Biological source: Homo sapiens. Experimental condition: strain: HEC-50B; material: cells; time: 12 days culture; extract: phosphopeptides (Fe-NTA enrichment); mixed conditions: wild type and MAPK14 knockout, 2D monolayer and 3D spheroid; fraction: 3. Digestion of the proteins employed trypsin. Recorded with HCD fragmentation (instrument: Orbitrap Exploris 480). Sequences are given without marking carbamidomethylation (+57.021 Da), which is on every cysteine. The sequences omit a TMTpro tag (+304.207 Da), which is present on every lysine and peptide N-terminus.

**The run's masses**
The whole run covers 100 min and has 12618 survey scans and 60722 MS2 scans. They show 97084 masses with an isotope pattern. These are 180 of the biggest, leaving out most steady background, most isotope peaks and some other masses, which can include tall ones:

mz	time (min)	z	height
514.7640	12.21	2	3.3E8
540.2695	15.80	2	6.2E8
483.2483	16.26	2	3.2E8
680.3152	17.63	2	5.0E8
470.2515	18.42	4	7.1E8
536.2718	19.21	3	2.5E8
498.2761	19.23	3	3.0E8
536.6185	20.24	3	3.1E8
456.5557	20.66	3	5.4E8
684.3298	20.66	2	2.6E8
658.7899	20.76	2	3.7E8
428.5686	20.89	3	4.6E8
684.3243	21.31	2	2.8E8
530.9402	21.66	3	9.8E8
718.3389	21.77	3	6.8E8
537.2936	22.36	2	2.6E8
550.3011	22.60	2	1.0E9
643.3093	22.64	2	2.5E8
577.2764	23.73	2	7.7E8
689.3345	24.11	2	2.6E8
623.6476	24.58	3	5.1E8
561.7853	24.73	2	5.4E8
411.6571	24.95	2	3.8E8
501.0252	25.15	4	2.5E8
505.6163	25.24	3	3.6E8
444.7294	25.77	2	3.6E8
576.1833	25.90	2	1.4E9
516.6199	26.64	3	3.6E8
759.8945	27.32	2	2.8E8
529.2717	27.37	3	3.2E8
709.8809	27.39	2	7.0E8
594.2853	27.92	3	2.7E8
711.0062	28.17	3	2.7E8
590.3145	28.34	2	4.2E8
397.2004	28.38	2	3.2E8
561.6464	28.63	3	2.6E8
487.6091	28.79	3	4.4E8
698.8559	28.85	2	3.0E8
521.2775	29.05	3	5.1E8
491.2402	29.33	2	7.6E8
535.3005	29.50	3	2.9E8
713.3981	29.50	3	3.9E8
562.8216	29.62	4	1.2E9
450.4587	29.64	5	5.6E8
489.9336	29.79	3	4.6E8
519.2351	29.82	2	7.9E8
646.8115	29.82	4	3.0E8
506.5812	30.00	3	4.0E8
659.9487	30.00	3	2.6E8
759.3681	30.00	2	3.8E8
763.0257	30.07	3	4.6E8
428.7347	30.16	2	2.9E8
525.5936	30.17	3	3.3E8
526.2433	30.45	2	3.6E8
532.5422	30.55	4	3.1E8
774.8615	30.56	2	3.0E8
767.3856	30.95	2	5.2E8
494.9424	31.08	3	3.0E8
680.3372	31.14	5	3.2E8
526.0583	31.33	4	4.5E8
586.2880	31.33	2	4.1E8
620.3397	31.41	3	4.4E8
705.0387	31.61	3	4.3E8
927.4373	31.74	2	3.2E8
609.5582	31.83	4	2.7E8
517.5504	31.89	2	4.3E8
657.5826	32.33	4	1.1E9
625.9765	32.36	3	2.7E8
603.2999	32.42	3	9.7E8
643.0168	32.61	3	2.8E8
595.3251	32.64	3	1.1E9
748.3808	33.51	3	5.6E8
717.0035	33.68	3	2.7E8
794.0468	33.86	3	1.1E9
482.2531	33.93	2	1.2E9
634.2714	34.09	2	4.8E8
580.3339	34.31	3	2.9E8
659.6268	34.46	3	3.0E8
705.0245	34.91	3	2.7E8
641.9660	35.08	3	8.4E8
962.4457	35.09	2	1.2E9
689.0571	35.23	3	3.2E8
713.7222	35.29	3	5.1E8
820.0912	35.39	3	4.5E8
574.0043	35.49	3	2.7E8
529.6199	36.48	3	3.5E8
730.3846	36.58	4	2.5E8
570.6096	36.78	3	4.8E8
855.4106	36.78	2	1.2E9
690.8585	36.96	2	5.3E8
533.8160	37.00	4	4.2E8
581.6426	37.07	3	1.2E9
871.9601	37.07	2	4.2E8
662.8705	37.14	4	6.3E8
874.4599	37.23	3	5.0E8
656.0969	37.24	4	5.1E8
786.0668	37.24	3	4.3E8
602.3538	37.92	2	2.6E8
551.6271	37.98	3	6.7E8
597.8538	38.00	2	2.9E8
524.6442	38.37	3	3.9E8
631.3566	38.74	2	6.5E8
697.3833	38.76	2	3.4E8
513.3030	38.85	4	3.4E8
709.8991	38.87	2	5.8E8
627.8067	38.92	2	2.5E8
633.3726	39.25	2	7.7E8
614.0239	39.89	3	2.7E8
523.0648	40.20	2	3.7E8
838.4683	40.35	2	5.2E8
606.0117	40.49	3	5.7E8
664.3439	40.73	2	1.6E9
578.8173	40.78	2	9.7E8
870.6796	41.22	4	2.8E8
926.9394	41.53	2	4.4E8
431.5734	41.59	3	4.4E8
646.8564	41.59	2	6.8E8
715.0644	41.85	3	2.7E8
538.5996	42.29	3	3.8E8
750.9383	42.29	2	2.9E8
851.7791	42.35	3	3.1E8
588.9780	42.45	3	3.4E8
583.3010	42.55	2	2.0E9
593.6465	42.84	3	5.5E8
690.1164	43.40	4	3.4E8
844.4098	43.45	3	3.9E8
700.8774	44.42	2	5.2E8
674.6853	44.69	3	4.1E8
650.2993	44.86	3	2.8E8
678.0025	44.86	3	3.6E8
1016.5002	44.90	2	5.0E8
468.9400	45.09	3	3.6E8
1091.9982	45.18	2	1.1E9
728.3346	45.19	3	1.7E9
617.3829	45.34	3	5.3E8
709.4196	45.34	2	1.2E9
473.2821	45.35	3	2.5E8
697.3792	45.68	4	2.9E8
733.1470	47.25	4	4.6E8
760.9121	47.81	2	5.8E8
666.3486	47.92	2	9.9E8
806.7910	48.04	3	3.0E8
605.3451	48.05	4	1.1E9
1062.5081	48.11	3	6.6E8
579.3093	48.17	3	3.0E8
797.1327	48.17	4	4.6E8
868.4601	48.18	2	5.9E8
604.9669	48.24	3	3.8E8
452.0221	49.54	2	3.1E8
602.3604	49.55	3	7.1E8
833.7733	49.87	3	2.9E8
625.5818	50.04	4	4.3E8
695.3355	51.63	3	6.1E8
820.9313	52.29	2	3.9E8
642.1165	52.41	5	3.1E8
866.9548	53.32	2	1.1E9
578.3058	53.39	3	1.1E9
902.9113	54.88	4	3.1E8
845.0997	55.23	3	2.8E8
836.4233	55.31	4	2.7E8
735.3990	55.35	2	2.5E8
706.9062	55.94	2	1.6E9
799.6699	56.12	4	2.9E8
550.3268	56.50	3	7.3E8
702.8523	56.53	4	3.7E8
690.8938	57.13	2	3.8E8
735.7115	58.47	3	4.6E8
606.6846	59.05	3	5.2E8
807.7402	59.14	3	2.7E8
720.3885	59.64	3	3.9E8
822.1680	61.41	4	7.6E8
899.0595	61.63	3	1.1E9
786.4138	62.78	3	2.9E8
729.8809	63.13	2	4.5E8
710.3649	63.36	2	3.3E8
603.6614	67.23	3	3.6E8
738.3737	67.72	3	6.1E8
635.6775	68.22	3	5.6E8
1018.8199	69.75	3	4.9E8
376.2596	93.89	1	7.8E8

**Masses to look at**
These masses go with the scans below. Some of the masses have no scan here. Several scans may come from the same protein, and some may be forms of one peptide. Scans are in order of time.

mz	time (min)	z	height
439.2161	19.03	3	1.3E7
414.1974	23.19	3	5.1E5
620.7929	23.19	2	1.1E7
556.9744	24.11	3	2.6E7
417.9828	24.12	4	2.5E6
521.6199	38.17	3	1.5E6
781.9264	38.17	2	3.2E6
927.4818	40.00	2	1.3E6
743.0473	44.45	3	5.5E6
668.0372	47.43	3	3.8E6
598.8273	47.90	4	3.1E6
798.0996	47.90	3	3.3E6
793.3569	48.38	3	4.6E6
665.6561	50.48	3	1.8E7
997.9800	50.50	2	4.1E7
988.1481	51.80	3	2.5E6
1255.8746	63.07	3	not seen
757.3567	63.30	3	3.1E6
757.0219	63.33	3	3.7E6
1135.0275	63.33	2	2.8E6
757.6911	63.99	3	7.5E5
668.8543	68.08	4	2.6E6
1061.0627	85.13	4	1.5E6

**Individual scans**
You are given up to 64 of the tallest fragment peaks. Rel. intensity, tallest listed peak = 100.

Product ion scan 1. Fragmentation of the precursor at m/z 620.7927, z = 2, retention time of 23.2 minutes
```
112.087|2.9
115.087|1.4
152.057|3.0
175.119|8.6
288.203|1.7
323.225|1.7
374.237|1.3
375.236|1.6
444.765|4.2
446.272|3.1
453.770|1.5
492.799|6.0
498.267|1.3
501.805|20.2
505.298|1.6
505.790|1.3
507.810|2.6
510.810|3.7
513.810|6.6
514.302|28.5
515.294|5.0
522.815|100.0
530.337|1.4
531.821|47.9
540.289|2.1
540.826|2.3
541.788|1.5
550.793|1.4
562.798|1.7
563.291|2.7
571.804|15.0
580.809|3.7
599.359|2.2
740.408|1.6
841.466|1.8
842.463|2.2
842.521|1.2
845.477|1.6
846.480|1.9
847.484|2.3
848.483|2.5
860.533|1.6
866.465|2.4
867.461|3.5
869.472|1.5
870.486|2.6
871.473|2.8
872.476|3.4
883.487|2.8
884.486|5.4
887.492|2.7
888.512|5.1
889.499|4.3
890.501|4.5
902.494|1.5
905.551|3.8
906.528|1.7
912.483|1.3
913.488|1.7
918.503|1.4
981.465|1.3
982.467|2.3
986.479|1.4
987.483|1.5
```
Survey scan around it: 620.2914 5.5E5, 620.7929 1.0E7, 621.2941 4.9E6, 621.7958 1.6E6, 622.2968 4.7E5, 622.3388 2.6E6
Rank 1: S[Phospho]RS[Phospho]ASLR, probability 90%
Source protein: Serine/arginine-rich splicing factor 7 (SRSF7, Q16629)
Peak identities:
y1: 175.119
y2: 288.203
y3: 375.236
y4: 446.272
y5-98: 515.294
b2-98: 530.337
precursor-98^2: 571.804
immonium R-17: 112.087

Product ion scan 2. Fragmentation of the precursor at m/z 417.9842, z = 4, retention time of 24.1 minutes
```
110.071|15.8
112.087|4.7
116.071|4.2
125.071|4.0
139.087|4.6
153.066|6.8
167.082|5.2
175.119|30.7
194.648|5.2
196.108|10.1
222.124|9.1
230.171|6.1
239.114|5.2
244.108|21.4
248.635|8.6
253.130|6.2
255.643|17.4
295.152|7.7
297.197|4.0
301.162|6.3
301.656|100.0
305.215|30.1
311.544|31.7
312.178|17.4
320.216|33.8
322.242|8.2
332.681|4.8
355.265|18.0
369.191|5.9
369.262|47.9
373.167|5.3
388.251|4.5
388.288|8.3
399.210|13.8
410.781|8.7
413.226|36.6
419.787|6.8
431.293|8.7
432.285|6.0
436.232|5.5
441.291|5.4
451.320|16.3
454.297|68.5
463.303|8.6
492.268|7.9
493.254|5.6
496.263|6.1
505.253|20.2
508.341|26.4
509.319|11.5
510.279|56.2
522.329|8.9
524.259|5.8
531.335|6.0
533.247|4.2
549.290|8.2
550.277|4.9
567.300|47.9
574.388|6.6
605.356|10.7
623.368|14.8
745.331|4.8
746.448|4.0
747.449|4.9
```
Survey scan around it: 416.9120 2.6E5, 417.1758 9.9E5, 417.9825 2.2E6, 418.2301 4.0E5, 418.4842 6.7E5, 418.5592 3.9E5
Rank 1: KTS[Phospho]PGPTHR, probability 90%; alternatively KT[Phospho]SPGPTHR, probability 10%
Positional isomers that this scan does not fully resolve.
Source protein: KN motif and ankyrin repeat domain-containing protein 1 (KANK1, Q14678)
Peak identities, assuming the first:
y1: 175.119
y2: 312.178
y3: 413.226
y4: 510.279
y4^2: 255.643
y5: 567.300
y6^2: 332.681
y6^3: 222.124
b1^2: 369.262
b2^2: 419.787
y2-17: 295.152
y4-18: 492.268
y4-17: 493.254
y5-18: 549.290
y5-17: 550.277
b2-18^2: 410.781
b3-98^2: 454.297
b5-98^2: 531.335
internal TH: 239.114
immonium H: 110.071
immonium R-17: 112.087
whole tag: 305.215

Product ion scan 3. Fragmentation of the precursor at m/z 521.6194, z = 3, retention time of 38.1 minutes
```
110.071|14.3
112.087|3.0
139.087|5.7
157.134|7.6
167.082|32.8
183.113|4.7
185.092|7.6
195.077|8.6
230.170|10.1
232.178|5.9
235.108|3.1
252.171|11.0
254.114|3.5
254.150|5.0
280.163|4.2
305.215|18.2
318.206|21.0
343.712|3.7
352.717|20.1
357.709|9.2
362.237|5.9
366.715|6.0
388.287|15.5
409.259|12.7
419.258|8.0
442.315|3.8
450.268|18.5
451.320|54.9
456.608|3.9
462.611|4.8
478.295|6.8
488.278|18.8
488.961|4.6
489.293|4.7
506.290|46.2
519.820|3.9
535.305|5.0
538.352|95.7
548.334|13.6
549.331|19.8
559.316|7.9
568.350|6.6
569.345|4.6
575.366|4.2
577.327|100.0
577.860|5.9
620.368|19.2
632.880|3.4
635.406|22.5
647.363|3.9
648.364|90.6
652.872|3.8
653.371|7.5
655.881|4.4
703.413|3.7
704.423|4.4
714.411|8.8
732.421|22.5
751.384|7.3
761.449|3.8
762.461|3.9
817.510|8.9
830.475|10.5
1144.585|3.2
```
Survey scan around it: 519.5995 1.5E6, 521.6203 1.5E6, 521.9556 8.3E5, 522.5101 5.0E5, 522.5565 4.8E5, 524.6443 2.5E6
Rank 1: GGSAALS[Phospho]PSK, probability 99%
Source protein: Histone H1.10 (H1-10, Q92522)
Peak identities:
y1: 451.320
y2: 538.352
y3: 635.406
y3^2: 318.206
y8: 1144.585
b1: 362.237
b2: 419.258
b3: 506.290
b4: 577.327
b5: 648.364
b6: 761.449
y4-98: 704.423
y4-98^2: 352.717
y5-98: 817.510
y5-98^2: 409.259
b3-18: 488.278
b4-18: 559.316
b7-98: 830.475
a3: 478.295
a4: 549.331
a5: 620.368
precursor-98^3: 488.961
internal PS-18: 167.082
internal PS: 185.092
whole tag: 305.215
precursor-98^3 M+1: 489.293

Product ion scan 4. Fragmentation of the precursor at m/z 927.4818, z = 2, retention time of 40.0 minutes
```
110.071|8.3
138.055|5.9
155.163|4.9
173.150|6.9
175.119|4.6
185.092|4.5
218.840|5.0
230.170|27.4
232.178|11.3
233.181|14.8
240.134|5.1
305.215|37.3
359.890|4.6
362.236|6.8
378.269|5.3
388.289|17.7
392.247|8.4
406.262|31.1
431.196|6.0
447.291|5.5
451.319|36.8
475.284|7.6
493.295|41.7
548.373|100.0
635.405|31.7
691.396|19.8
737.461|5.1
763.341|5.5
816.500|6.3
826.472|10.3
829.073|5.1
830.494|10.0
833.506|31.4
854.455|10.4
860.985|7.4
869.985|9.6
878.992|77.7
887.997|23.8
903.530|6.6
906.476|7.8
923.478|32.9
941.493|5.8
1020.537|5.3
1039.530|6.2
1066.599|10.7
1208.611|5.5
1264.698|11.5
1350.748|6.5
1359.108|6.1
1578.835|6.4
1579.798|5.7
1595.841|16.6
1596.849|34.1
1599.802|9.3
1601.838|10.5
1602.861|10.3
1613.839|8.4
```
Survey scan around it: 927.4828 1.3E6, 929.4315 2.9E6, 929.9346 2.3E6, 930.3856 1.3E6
Rank 1: TSPTYS[Phospho]PTSPK, probability 98%
Source protein: DNA-directed RNA polymerase II subunit RPB1 (POLR2A, P24928)
Peak identities:
y1: 451.319
y2: 548.373
y3: 635.405
y5: 833.506
b1: 406.262
b2: 493.295
b4: 691.396
b5: 854.455
b2-18: 475.284
b6-98: 923.478
b7-98: 1020.537
b9-98: 1208.611
a1: 378.269
internal SP: 185.092
whole tag: 305.215

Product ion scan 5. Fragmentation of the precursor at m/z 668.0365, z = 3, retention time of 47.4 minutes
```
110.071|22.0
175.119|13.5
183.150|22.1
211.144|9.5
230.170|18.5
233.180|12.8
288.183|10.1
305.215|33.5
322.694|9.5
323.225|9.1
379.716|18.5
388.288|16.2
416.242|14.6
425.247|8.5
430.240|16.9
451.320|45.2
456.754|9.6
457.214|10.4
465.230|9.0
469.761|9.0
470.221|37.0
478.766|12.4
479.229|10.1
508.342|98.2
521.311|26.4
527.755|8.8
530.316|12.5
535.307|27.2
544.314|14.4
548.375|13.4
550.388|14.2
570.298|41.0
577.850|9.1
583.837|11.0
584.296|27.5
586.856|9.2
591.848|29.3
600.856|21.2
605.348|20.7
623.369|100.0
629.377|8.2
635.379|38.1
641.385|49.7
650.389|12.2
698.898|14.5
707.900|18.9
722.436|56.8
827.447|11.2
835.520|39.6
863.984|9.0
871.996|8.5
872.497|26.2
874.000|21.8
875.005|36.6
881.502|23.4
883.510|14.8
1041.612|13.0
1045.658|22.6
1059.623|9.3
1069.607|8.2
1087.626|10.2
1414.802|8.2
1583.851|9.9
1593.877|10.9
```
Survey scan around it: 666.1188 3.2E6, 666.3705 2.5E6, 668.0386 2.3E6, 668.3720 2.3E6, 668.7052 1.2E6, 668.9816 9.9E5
Rank 1: NRS[Phospho]NTPILVDGK, probability 95%; alternatively NRSNT[Phospho]PILVDGK, probability 5%
Positional isomers that this scan does not fully resolve.
Source protein: Glucose-6-phosphate isomerase (GPI, P06744)
Peak identities, assuming the first:
y1: 451.320
y2: 508.342
y3: 623.369
y4: 722.436
y5: 835.520
y7: 1045.658
y11: 1583.851
b2^2: 288.183
b5^2: 479.229
b6^2: 527.755
b7^2: 584.296
b3-98^2: 322.694
b4-98^2: 379.716
b5-98^2: 430.240
b5-18^2: 470.221
b6-98^2: 478.766
b7-98: 1069.607
b7-98^2: 535.307
b8-98^2: 591.848
b9-98^2: 641.385
b10-98^2: 698.898
precursor-98^3: 635.379
internal PI-28: 183.150
internal PI: 211.144
whole tag: 305.215

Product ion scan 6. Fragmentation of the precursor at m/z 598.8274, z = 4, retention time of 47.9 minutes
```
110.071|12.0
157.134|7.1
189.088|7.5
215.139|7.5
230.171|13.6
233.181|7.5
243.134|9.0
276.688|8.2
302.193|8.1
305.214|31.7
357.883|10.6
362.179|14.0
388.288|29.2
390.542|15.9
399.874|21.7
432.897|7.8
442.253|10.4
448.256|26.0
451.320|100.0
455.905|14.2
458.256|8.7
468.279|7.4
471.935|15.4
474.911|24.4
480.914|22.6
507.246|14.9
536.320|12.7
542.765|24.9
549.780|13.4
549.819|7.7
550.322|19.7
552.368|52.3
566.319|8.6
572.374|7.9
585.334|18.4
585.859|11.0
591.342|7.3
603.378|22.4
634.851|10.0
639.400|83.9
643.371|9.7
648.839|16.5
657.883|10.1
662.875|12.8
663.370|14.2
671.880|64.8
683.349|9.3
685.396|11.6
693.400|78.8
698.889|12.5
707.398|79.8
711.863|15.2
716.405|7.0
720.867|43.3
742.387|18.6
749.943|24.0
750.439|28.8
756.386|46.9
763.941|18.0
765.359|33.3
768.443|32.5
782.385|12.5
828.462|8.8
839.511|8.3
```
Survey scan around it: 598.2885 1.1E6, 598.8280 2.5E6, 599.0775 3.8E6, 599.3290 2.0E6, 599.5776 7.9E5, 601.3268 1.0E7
Rank 1: GRGS[Phospho]RDALVSGALESTK, probability 99%
Source protein: Breakpoint cluster region protein (BCR, P11274)
Peak identities:
y1: 451.320
y2: 552.368
y2^2: 276.688
y3: 639.400
y4: 768.443
b6^2: 507.246
b7^2: 542.765
b7^3: 362.179
b8^3: 399.874
b9^2: 648.839
b9^3: 432.897
b11^2: 720.867
b11^3: 480.914
b12^2: 756.386
y4-18: 750.439
b6-98^2: 458.256
b8-98^2: 550.322
b10-98^2: 643.371
b10-18^2: 683.349
b11-98^2: 671.880
b11-18^2: 711.863
b12-98^2: 707.398
b13-98^2: 763.941
b14-98^2: 828.462
internal ST: 189.088
internal LE-28: 215.139
internal LE: 243.134
whole tag: 305.214

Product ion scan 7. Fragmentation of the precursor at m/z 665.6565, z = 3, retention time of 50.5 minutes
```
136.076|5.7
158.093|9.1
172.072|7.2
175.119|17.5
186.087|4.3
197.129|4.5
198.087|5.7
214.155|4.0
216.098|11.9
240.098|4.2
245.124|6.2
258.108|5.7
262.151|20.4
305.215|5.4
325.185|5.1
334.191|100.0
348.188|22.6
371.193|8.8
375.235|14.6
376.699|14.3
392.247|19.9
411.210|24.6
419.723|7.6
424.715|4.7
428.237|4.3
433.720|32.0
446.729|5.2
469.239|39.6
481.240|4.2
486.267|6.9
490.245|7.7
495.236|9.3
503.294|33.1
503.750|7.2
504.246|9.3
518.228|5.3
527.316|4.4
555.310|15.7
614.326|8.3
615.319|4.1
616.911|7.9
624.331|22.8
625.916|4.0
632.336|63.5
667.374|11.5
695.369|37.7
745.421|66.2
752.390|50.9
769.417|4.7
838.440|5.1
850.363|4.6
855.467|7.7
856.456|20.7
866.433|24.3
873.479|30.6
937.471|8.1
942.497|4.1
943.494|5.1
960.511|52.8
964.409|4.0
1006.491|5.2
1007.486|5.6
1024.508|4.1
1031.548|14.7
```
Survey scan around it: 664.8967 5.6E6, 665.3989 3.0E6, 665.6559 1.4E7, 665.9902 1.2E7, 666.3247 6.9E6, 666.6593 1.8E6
Rank 1: SYS[Phospho]AGNASQLEQLSR, probability 99%
Source protein: KN motif and ankyrin repeat domain-containing protein 1 (KANK1, Q14678)
Peak identities:
y1: 175.119
y2: 262.151
y3: 375.235
y4: 503.294
y5: 632.336
y6: 745.421
y7: 873.479
y8: 960.511
y9: 1031.548
b1: 392.247
b2: 555.310
b5: 850.363
b6: 964.409
y1-17: 158.093
y2-17: 245.124
y4-17: 486.267
y5-18: 614.326
y7-18: 855.467
y7-17: 856.456
y7-18^2: 428.237
y8-18: 942.497
b3-98: 624.331
b4-98: 695.369
b5-98: 752.390
b6-98: 866.433
b7-98: 937.471
b8-98: 1024.508
a2: 527.316
internal GN: 172.072
internal NA: 186.087
internal SQ-18: 198.087
internal SQ: 216.098
internal EQ-18: 240.098
internal EQ: 258.108
internal QLE: 371.193
immonium Y: 136.076
whole tag: 305.215

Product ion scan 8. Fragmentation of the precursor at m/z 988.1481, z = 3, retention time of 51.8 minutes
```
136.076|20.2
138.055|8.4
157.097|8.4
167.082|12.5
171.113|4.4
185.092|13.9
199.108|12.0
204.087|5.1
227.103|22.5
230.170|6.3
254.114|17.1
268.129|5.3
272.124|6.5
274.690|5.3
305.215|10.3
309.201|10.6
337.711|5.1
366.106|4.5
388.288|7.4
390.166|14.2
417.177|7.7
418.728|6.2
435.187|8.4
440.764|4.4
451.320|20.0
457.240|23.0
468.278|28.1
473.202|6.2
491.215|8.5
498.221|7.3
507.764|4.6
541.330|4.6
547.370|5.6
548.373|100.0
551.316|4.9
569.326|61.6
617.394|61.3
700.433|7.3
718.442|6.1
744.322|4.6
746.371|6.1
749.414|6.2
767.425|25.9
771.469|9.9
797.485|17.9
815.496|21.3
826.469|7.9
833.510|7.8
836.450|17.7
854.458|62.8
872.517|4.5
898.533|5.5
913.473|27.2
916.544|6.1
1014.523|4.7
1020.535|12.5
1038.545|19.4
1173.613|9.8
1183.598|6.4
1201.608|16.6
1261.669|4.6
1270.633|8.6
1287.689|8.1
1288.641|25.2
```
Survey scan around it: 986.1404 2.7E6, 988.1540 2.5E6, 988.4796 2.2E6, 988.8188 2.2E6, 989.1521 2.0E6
Rank 1: YTPTSPSYSPSSPEYTPTS[Phospho]PK, probability 99%
Source protein: DNA-directed RNA polymerase II subunit RPB1 (POLR2A, P24928)
Peak identities:
y1: 451.320
y2: 548.373
y2^2: 274.690
y5: 913.473
y5^2: 457.240
y6: 1014.523
y6^2: 507.764
b1: 468.278
b2: 569.326
b4: 767.425
b5: 854.458
b7: 1038.545
b8: 1201.608
b9: 1288.641
y3-98: 617.394
y3-98^2: 309.201
y4-98: 718.442
y5-98: 815.496
y6-98: 916.544
b2-18: 551.316
b4-18: 749.414
b5-18: 836.450
b7-18: 1020.535
b8-18: 1183.598
b9-18: 1270.633
a2: 541.330
a5: 826.469
a8: 1173.613
internal SP-28: 157.097
internal SP-18: 167.082
internal TP-28: 171.113
internal SP: 185.092
internal TP: 199.108
internal PE: 227.103
internal SPS-18: 254.114
internal SPS: 272.124
internal PTS[Phospho]: 366.106
internal PEY: 390.166
internal SPSY: 435.187
internal PEYT: 491.215
internal PSSPE: 498.221
immonium Y: 136.076
whole tag: 305.215

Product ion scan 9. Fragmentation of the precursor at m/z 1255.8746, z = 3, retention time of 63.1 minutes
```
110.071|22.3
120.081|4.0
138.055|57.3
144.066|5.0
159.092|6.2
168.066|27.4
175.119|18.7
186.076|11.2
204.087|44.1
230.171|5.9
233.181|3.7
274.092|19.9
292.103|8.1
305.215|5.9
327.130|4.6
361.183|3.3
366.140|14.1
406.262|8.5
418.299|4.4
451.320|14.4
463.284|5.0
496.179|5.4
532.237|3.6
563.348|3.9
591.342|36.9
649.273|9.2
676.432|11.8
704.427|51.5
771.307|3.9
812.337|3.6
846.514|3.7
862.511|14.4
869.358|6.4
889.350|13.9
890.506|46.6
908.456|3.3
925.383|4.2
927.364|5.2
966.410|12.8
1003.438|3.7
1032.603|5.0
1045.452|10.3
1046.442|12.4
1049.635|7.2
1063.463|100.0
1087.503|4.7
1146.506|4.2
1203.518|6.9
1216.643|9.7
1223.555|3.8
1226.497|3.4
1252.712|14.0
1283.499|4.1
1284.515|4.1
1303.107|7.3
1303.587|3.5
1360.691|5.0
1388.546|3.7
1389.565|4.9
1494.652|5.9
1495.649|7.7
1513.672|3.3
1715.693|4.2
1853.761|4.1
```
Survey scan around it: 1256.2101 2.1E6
Rank 1: TGQIWPNDGEGAFHGDADGSFGT[Phospho]PPGYGCAADR at M+1, probability 95%
Source protein: Breakpoint cluster region protein (BCR, P11274)
Peak identities:
y1: 175.119
y3: 361.183
y6: 649.273
y7: 812.337
y8: 869.358
y9: 966.410
y10: 1063.463
y10^2: 532.237
b1: 406.262
b2: 463.284
b3: 591.342
b4: 704.427
b5: 890.506
y10-18: 1045.452
y10-17: 1046.442
y11-98: 1146.506
y12-98: 1203.518
y12-18: 1283.499
y15-98: 1494.652
b21-18^2: 1223.555
a3: 563.348
a4: 676.432
a5: 862.511
internal PND: 327.130
immonium H: 110.071
immonium F: 120.081
immonium W: 159.092
whole tag: 305.215
y15-98 M+1: 1495.649

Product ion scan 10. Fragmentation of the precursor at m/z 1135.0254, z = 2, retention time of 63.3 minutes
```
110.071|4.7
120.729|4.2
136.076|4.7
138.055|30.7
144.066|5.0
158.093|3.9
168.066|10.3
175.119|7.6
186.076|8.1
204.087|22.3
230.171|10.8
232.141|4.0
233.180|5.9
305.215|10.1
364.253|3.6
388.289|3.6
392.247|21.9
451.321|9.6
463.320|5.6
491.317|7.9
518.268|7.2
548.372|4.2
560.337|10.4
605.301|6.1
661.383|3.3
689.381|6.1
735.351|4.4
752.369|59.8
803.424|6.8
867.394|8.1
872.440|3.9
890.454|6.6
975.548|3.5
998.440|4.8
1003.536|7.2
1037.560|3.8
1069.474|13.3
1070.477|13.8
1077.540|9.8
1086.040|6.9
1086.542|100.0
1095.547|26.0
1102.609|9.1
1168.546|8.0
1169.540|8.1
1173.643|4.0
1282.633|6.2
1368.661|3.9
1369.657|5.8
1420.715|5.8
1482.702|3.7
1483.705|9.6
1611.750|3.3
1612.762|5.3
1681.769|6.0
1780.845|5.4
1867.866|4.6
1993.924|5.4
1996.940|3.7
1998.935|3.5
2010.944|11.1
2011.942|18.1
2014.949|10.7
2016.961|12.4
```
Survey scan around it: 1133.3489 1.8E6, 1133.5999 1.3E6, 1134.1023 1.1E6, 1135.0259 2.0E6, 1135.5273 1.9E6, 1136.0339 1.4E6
Rank 1: SVS[Phospho]ENSLVAMDFSGQTGR, probability 99%
Source protein: Growth factor receptor-bound protein 10 (GRB10, Q13322)
Peak identities:
y1: 175.119
y2: 232.141
y5: 518.268
y6: 605.301
y7: 752.369
y8: 867.394
y9: 998.440
y10: 1069.474
y11: 1168.546
y13: 1368.661
y14: 1482.702
y15: 1611.750
b1: 392.247
b2: 491.317
y1-17: 158.093
b3-98: 560.337
b4-98: 689.381
b5-98: 803.424
b6-98: 890.454
b7-98: 1003.536
b8-98: 1102.609
b9-98: 1173.643
a1: 364.253
a2: 463.320
precursor-98^2: 1086.040
whole tag: 305.215
y10 M+1: 1070.477
y11 M+1: 1169.540
y13 M+1: 1369.657
y15 M+1: 1612.762

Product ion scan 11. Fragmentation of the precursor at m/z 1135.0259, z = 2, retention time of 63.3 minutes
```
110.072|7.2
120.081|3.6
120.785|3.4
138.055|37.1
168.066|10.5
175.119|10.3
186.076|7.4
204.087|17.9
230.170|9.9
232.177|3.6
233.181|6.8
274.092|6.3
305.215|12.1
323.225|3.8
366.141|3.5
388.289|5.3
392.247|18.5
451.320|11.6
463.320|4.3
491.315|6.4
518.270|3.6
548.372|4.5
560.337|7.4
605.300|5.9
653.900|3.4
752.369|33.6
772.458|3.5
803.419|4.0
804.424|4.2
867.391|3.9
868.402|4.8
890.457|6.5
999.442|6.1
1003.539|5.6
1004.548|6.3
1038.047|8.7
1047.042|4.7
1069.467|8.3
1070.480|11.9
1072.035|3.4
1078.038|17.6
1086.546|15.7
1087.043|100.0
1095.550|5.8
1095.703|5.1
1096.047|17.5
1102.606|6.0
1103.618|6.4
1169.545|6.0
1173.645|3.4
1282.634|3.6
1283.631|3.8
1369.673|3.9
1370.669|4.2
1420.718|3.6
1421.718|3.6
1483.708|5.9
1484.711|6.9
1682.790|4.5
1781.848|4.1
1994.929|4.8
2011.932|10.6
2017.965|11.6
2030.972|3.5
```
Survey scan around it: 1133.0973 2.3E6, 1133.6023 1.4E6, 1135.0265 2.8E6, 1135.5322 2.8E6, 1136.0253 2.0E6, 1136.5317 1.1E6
The same precursor as scan 10 and at about the same time. The peaks in common include that scan's b1, b2, y1, y5, y6, y7, y8 and y10.
Rank 1: SVS[Phospho]ENSLVAMDFSGQTGR, probability 95%
Source protein: Growth factor receptor-bound protein 10 (GRB10, Q13322)
Peak identities:
y1: 175.119
y5: 518.270
y6: 605.300
y7: 752.369
y8: 867.391
y10: 1069.467
b1: 392.247
b2: 491.315
b3-98: 560.337
b5-98: 803.419
b6-98: 890.457
b7-98: 1003.539
b8-98: 1102.606
b9-98: 1173.645
a2: 463.320
immonium F: 120.081
whole tag: 305.215
b5-98 M+1: 804.424
b7-98 M+1: 1004.548
b8-98 M+1: 1103.618

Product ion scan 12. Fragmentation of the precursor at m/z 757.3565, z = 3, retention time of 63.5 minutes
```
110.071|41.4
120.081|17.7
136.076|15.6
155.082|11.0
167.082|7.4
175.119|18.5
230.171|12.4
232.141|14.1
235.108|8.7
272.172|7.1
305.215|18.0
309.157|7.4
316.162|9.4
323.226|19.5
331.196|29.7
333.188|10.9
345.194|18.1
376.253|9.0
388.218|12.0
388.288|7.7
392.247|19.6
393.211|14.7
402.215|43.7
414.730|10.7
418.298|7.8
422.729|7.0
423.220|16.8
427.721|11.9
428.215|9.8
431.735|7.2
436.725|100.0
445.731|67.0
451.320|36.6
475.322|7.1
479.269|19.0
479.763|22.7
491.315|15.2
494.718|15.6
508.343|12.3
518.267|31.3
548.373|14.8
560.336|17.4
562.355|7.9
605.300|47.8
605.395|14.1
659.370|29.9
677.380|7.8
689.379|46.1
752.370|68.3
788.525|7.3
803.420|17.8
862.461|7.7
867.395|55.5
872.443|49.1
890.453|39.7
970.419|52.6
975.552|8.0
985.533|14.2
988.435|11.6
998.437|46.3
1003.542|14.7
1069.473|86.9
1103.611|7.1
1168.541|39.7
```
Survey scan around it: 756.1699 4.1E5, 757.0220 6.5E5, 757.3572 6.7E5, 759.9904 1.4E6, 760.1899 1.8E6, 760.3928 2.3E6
Rank 1: SVS[Phospho]ENSLVAMDFSGQTGR at M+1, probability 99%
Source protein: Growth factor receptor-bound protein 10 (GRB10, Q13322)
Peak identities:
y1: 175.119
y2: 232.141
y3: 333.188
y5: 518.267
y6: 605.300
y7: 752.370
y8: 867.395
y9: 998.437
y10: 1069.473
y11: 1168.541
b1: 392.247
b2: 491.315
b6: 988.435
y3-17: 316.162
b3-98: 560.336
b4-98: 689.379
b5-98: 803.420
b6-98: 890.453
b6-18: 970.419
b7-98: 1003.542
internal FS: 235.108
immonium F: 120.081
whole tag: 305.215

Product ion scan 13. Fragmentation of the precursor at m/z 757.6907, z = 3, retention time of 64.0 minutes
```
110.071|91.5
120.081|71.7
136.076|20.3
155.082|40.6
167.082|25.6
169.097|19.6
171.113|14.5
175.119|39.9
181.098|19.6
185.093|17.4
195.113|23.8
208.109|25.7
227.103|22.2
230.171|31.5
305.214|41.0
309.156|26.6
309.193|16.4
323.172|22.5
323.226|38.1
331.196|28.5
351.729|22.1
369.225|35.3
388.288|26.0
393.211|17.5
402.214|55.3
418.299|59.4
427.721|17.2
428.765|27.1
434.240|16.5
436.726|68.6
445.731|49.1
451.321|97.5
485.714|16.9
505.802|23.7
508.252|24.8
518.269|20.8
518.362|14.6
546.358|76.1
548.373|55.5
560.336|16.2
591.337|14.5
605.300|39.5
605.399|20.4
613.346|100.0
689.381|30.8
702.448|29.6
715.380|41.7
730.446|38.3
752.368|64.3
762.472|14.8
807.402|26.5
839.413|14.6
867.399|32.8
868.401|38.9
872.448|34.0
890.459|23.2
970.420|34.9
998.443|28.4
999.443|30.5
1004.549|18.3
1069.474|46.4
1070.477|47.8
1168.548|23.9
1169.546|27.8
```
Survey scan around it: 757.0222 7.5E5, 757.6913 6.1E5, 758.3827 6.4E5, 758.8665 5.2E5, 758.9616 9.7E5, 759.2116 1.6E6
Rank 1: SVS[Phospho]ENSLVAMDFSGQTGR at M+2, probability 65%; alternatively S[Phospho]VSENSLVAMDFSGQTGR at M+2, probability 30%
Positional isomers that this scan does not fully resolve.
Source protein: Growth factor receptor-bound protein 10 (GRB10, Q13322)
Peak identities, assuming the first:
y1: 175.119
y5: 518.269
y6: 605.300
y7: 752.368
y8: 867.399
y9: 998.443
y10: 1069.474
y11: 1168.548
b3-98: 560.336
b4-98: 689.381
b6-98: 890.459
b6-18: 970.420
immonium F: 120.081
whole tag: 305.214
y8 M+1: 868.401
y9 M+1: 999.443
y10 M+1: 1070.477
y11 M+1: 1169.546

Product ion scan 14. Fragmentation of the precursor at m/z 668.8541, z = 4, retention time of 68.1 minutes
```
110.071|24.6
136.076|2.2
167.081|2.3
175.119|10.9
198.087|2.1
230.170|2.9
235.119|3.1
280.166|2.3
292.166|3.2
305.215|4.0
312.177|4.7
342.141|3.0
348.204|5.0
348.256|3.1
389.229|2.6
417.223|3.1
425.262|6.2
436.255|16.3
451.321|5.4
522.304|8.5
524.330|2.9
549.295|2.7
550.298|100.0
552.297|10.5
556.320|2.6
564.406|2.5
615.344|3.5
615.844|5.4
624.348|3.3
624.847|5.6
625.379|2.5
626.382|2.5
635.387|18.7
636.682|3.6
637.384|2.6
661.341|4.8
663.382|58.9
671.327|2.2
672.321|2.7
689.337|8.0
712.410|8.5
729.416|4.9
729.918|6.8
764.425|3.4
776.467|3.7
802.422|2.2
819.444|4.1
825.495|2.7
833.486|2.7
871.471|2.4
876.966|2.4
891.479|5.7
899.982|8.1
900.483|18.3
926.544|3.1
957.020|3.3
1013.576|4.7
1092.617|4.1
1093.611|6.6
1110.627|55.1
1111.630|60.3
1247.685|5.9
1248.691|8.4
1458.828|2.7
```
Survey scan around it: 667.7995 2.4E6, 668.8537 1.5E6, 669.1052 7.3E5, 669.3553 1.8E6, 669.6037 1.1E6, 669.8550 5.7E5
Rank 1: MNILGSQS[Phospho]PLHPSTLSTVIHR, probability 75%; alternatively MNILGS[Phospho]QSPLHPSTLSTVIHR, probability 25%
Positional isomers that this scan does not fully resolve.
Source protein: Growth factor receptor-bound protein 10 (GRB10, Q13322)
Peak identities, assuming the first:
y1: 175.119
y2: 312.177
y3: 425.262
y4: 524.330
y5: 625.379
y6: 712.410
y7: 825.495
y8: 926.544
y9: 1013.576
y10: 1110.627
y11: 1247.685
y11^2: 624.348
y13^2: 729.416
b1: 436.255
b2: 550.298
b3: 663.382
b4: 776.467
b5: 833.486
y10-18: 1092.617
y10-17: 1093.611
y11-18^2: 615.344
y16-98^2: 871.471
y17-98^2: 899.982
a2: 522.304
a3: 635.387
internal HP: 235.119
internal PLH: 348.204
immonium H: 110.071
whole tag: 305.215
y13^2 M+1: 729.918
y10 M+1: 1111.630
y11 M+1: 1248.691

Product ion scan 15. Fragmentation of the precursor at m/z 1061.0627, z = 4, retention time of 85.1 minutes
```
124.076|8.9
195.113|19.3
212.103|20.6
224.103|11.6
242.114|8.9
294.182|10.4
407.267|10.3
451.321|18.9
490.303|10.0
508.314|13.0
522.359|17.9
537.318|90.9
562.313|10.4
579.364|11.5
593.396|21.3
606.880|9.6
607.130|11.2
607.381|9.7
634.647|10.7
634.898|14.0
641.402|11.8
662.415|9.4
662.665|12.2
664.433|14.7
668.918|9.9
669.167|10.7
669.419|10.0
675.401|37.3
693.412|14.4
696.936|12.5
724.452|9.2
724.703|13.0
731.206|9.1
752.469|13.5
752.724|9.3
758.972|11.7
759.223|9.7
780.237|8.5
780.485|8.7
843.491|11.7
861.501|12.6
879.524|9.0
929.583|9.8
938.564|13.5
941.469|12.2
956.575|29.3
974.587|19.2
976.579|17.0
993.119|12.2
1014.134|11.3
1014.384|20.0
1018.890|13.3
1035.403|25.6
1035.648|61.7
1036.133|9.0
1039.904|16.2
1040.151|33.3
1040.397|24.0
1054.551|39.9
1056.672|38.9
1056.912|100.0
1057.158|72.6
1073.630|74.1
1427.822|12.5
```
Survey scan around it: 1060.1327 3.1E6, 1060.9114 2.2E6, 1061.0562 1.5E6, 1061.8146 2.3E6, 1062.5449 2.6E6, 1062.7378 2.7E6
Rank 1: TSS[Phospho]LPAIPNPFPELCGPGSPPVLTPGSLPPSQAAAK, probability 40%; alternatively TS[Phospho]SLPAIPNPFPELCGPGSPPVLTPGSLPPSQAAAK, probability 20%; alternatively TSSLPAIPNPFPELCGPGS[Phospho]PPVLTPGSLPPSQAAAK, probability 15%; alternatively TSSLPAIPNPFPELCGPGSPPVLT[Phospho]PGSLPPSQAAAK, probability 5%; alternatively something unlisted, probability 20%
Positional isomers that this scan does not fully resolve.
Source protein: Growth factor receptor-bound protein 10 (GRB10, Q13322)
Peak identities, assuming the first:
y1: 451.321
y2: 522.359
y3: 593.396
y4: 664.433
y6: 879.524
y7: 976.579
y8: 1073.630
y8^2: 537.318
y12: 1427.822
b6: 941.469
b7: 1054.551
b3-98: 562.313
b4-98: 675.401
b6-98: 843.491
b7-98: 956.575
internal GPG: 212.103
internal PGS-18: 224.103
internal PGS: 242.114
internal PPV: 294.182
internal PPVL: 407.267
internal PPVLT: 508.314

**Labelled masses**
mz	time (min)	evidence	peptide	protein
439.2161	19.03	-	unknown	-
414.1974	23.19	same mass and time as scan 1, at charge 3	S[Phospho]RS[Phospho]ASLR	SRSF7
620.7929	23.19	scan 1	S[Phospho]RS[Phospho]ASLR	SRSF7
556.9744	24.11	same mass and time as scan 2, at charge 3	KTS[Phospho]PGPTHR (site uncertain)	KANK1
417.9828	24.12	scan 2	KTS[Phospho]PGPTHR (site uncertain)	KANK1
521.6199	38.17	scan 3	GGSAALS[Phospho]PSK	H1-10
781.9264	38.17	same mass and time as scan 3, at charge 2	GGSAALS[Phospho]PSK	H1-10
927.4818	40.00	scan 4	TSPTYS[Phospho]PTSPK	POLR2A
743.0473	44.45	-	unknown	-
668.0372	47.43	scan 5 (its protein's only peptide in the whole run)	NRS[Phospho]NTPILVDGK (site uncertain)	GPI (rests on one peptide)
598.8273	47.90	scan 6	GRGS[Phospho]RDALVSGALESTK	BCR
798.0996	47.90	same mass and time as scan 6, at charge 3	GRGS[Phospho]RDALVSGALESTK	BCR
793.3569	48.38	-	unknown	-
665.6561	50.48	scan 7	SYS[Phospho]AGNASQLEQLSR	KANK1
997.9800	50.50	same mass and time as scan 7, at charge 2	SYS[Phospho]AGNASQLEQLSR	KANK1
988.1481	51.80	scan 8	YTPTSPSYSPSSPEYTPTS[Phospho]PK	POLR2A
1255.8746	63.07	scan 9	TGQIWPNDGEGAFHGDADGSFGT[Phospho]PPGYGCAADR at M+1	BCR
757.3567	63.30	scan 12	SVS[Phospho]ENSLVAMDFSGQTGR at M+1	GRB10
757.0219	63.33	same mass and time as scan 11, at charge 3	SVS[Phospho]ENSLVAMDFSGQTGR	GRB10
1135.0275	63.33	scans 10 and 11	SVS[Phospho]ENSLVAMDFSGQTGR	GRB10
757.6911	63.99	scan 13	SVS[Phospho]ENSLVAMDFSGQTGR at M+2 (site uncertain)	GRB10
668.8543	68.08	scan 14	MNILGSQS[Phospho]PLHPSTLSTVIHR (site uncertain)	GRB10
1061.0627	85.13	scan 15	TSS[Phospho]LPAIPNPFPELCGPGSPPVLTPGSLPPSQAAAK (site uncertain)	GRB10

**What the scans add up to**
- Scans 2 and 7: 2 peptides of KN motif and ankyrin repeat domain-containing protein 1 (KANK1, Q14678). These scans cover residues 323-337 and 1340-1348 of its 1352 residues.
- Scans 4 and 8: 2 peptides of DNA-directed RNA polymerase II subunit RPB1 (POLR2A, P24928). These scans cover residues 1839-1859 and 1912-1922 of its 1970 residues.
- Scans 6 and 9: 2 peptides of Breakpoint cluster region protein (BCR, P11274). These scans cover residues 410-442 and 470-486 of its 1271 residues.
- Scans 10, 11, 12, 13, 14 and 15: 3 peptides of Growth factor receptor-bound protein 10 (GRB10, Q13322). These scans cover residues 132-167, 426-443 and 469-489 of its 594 residues.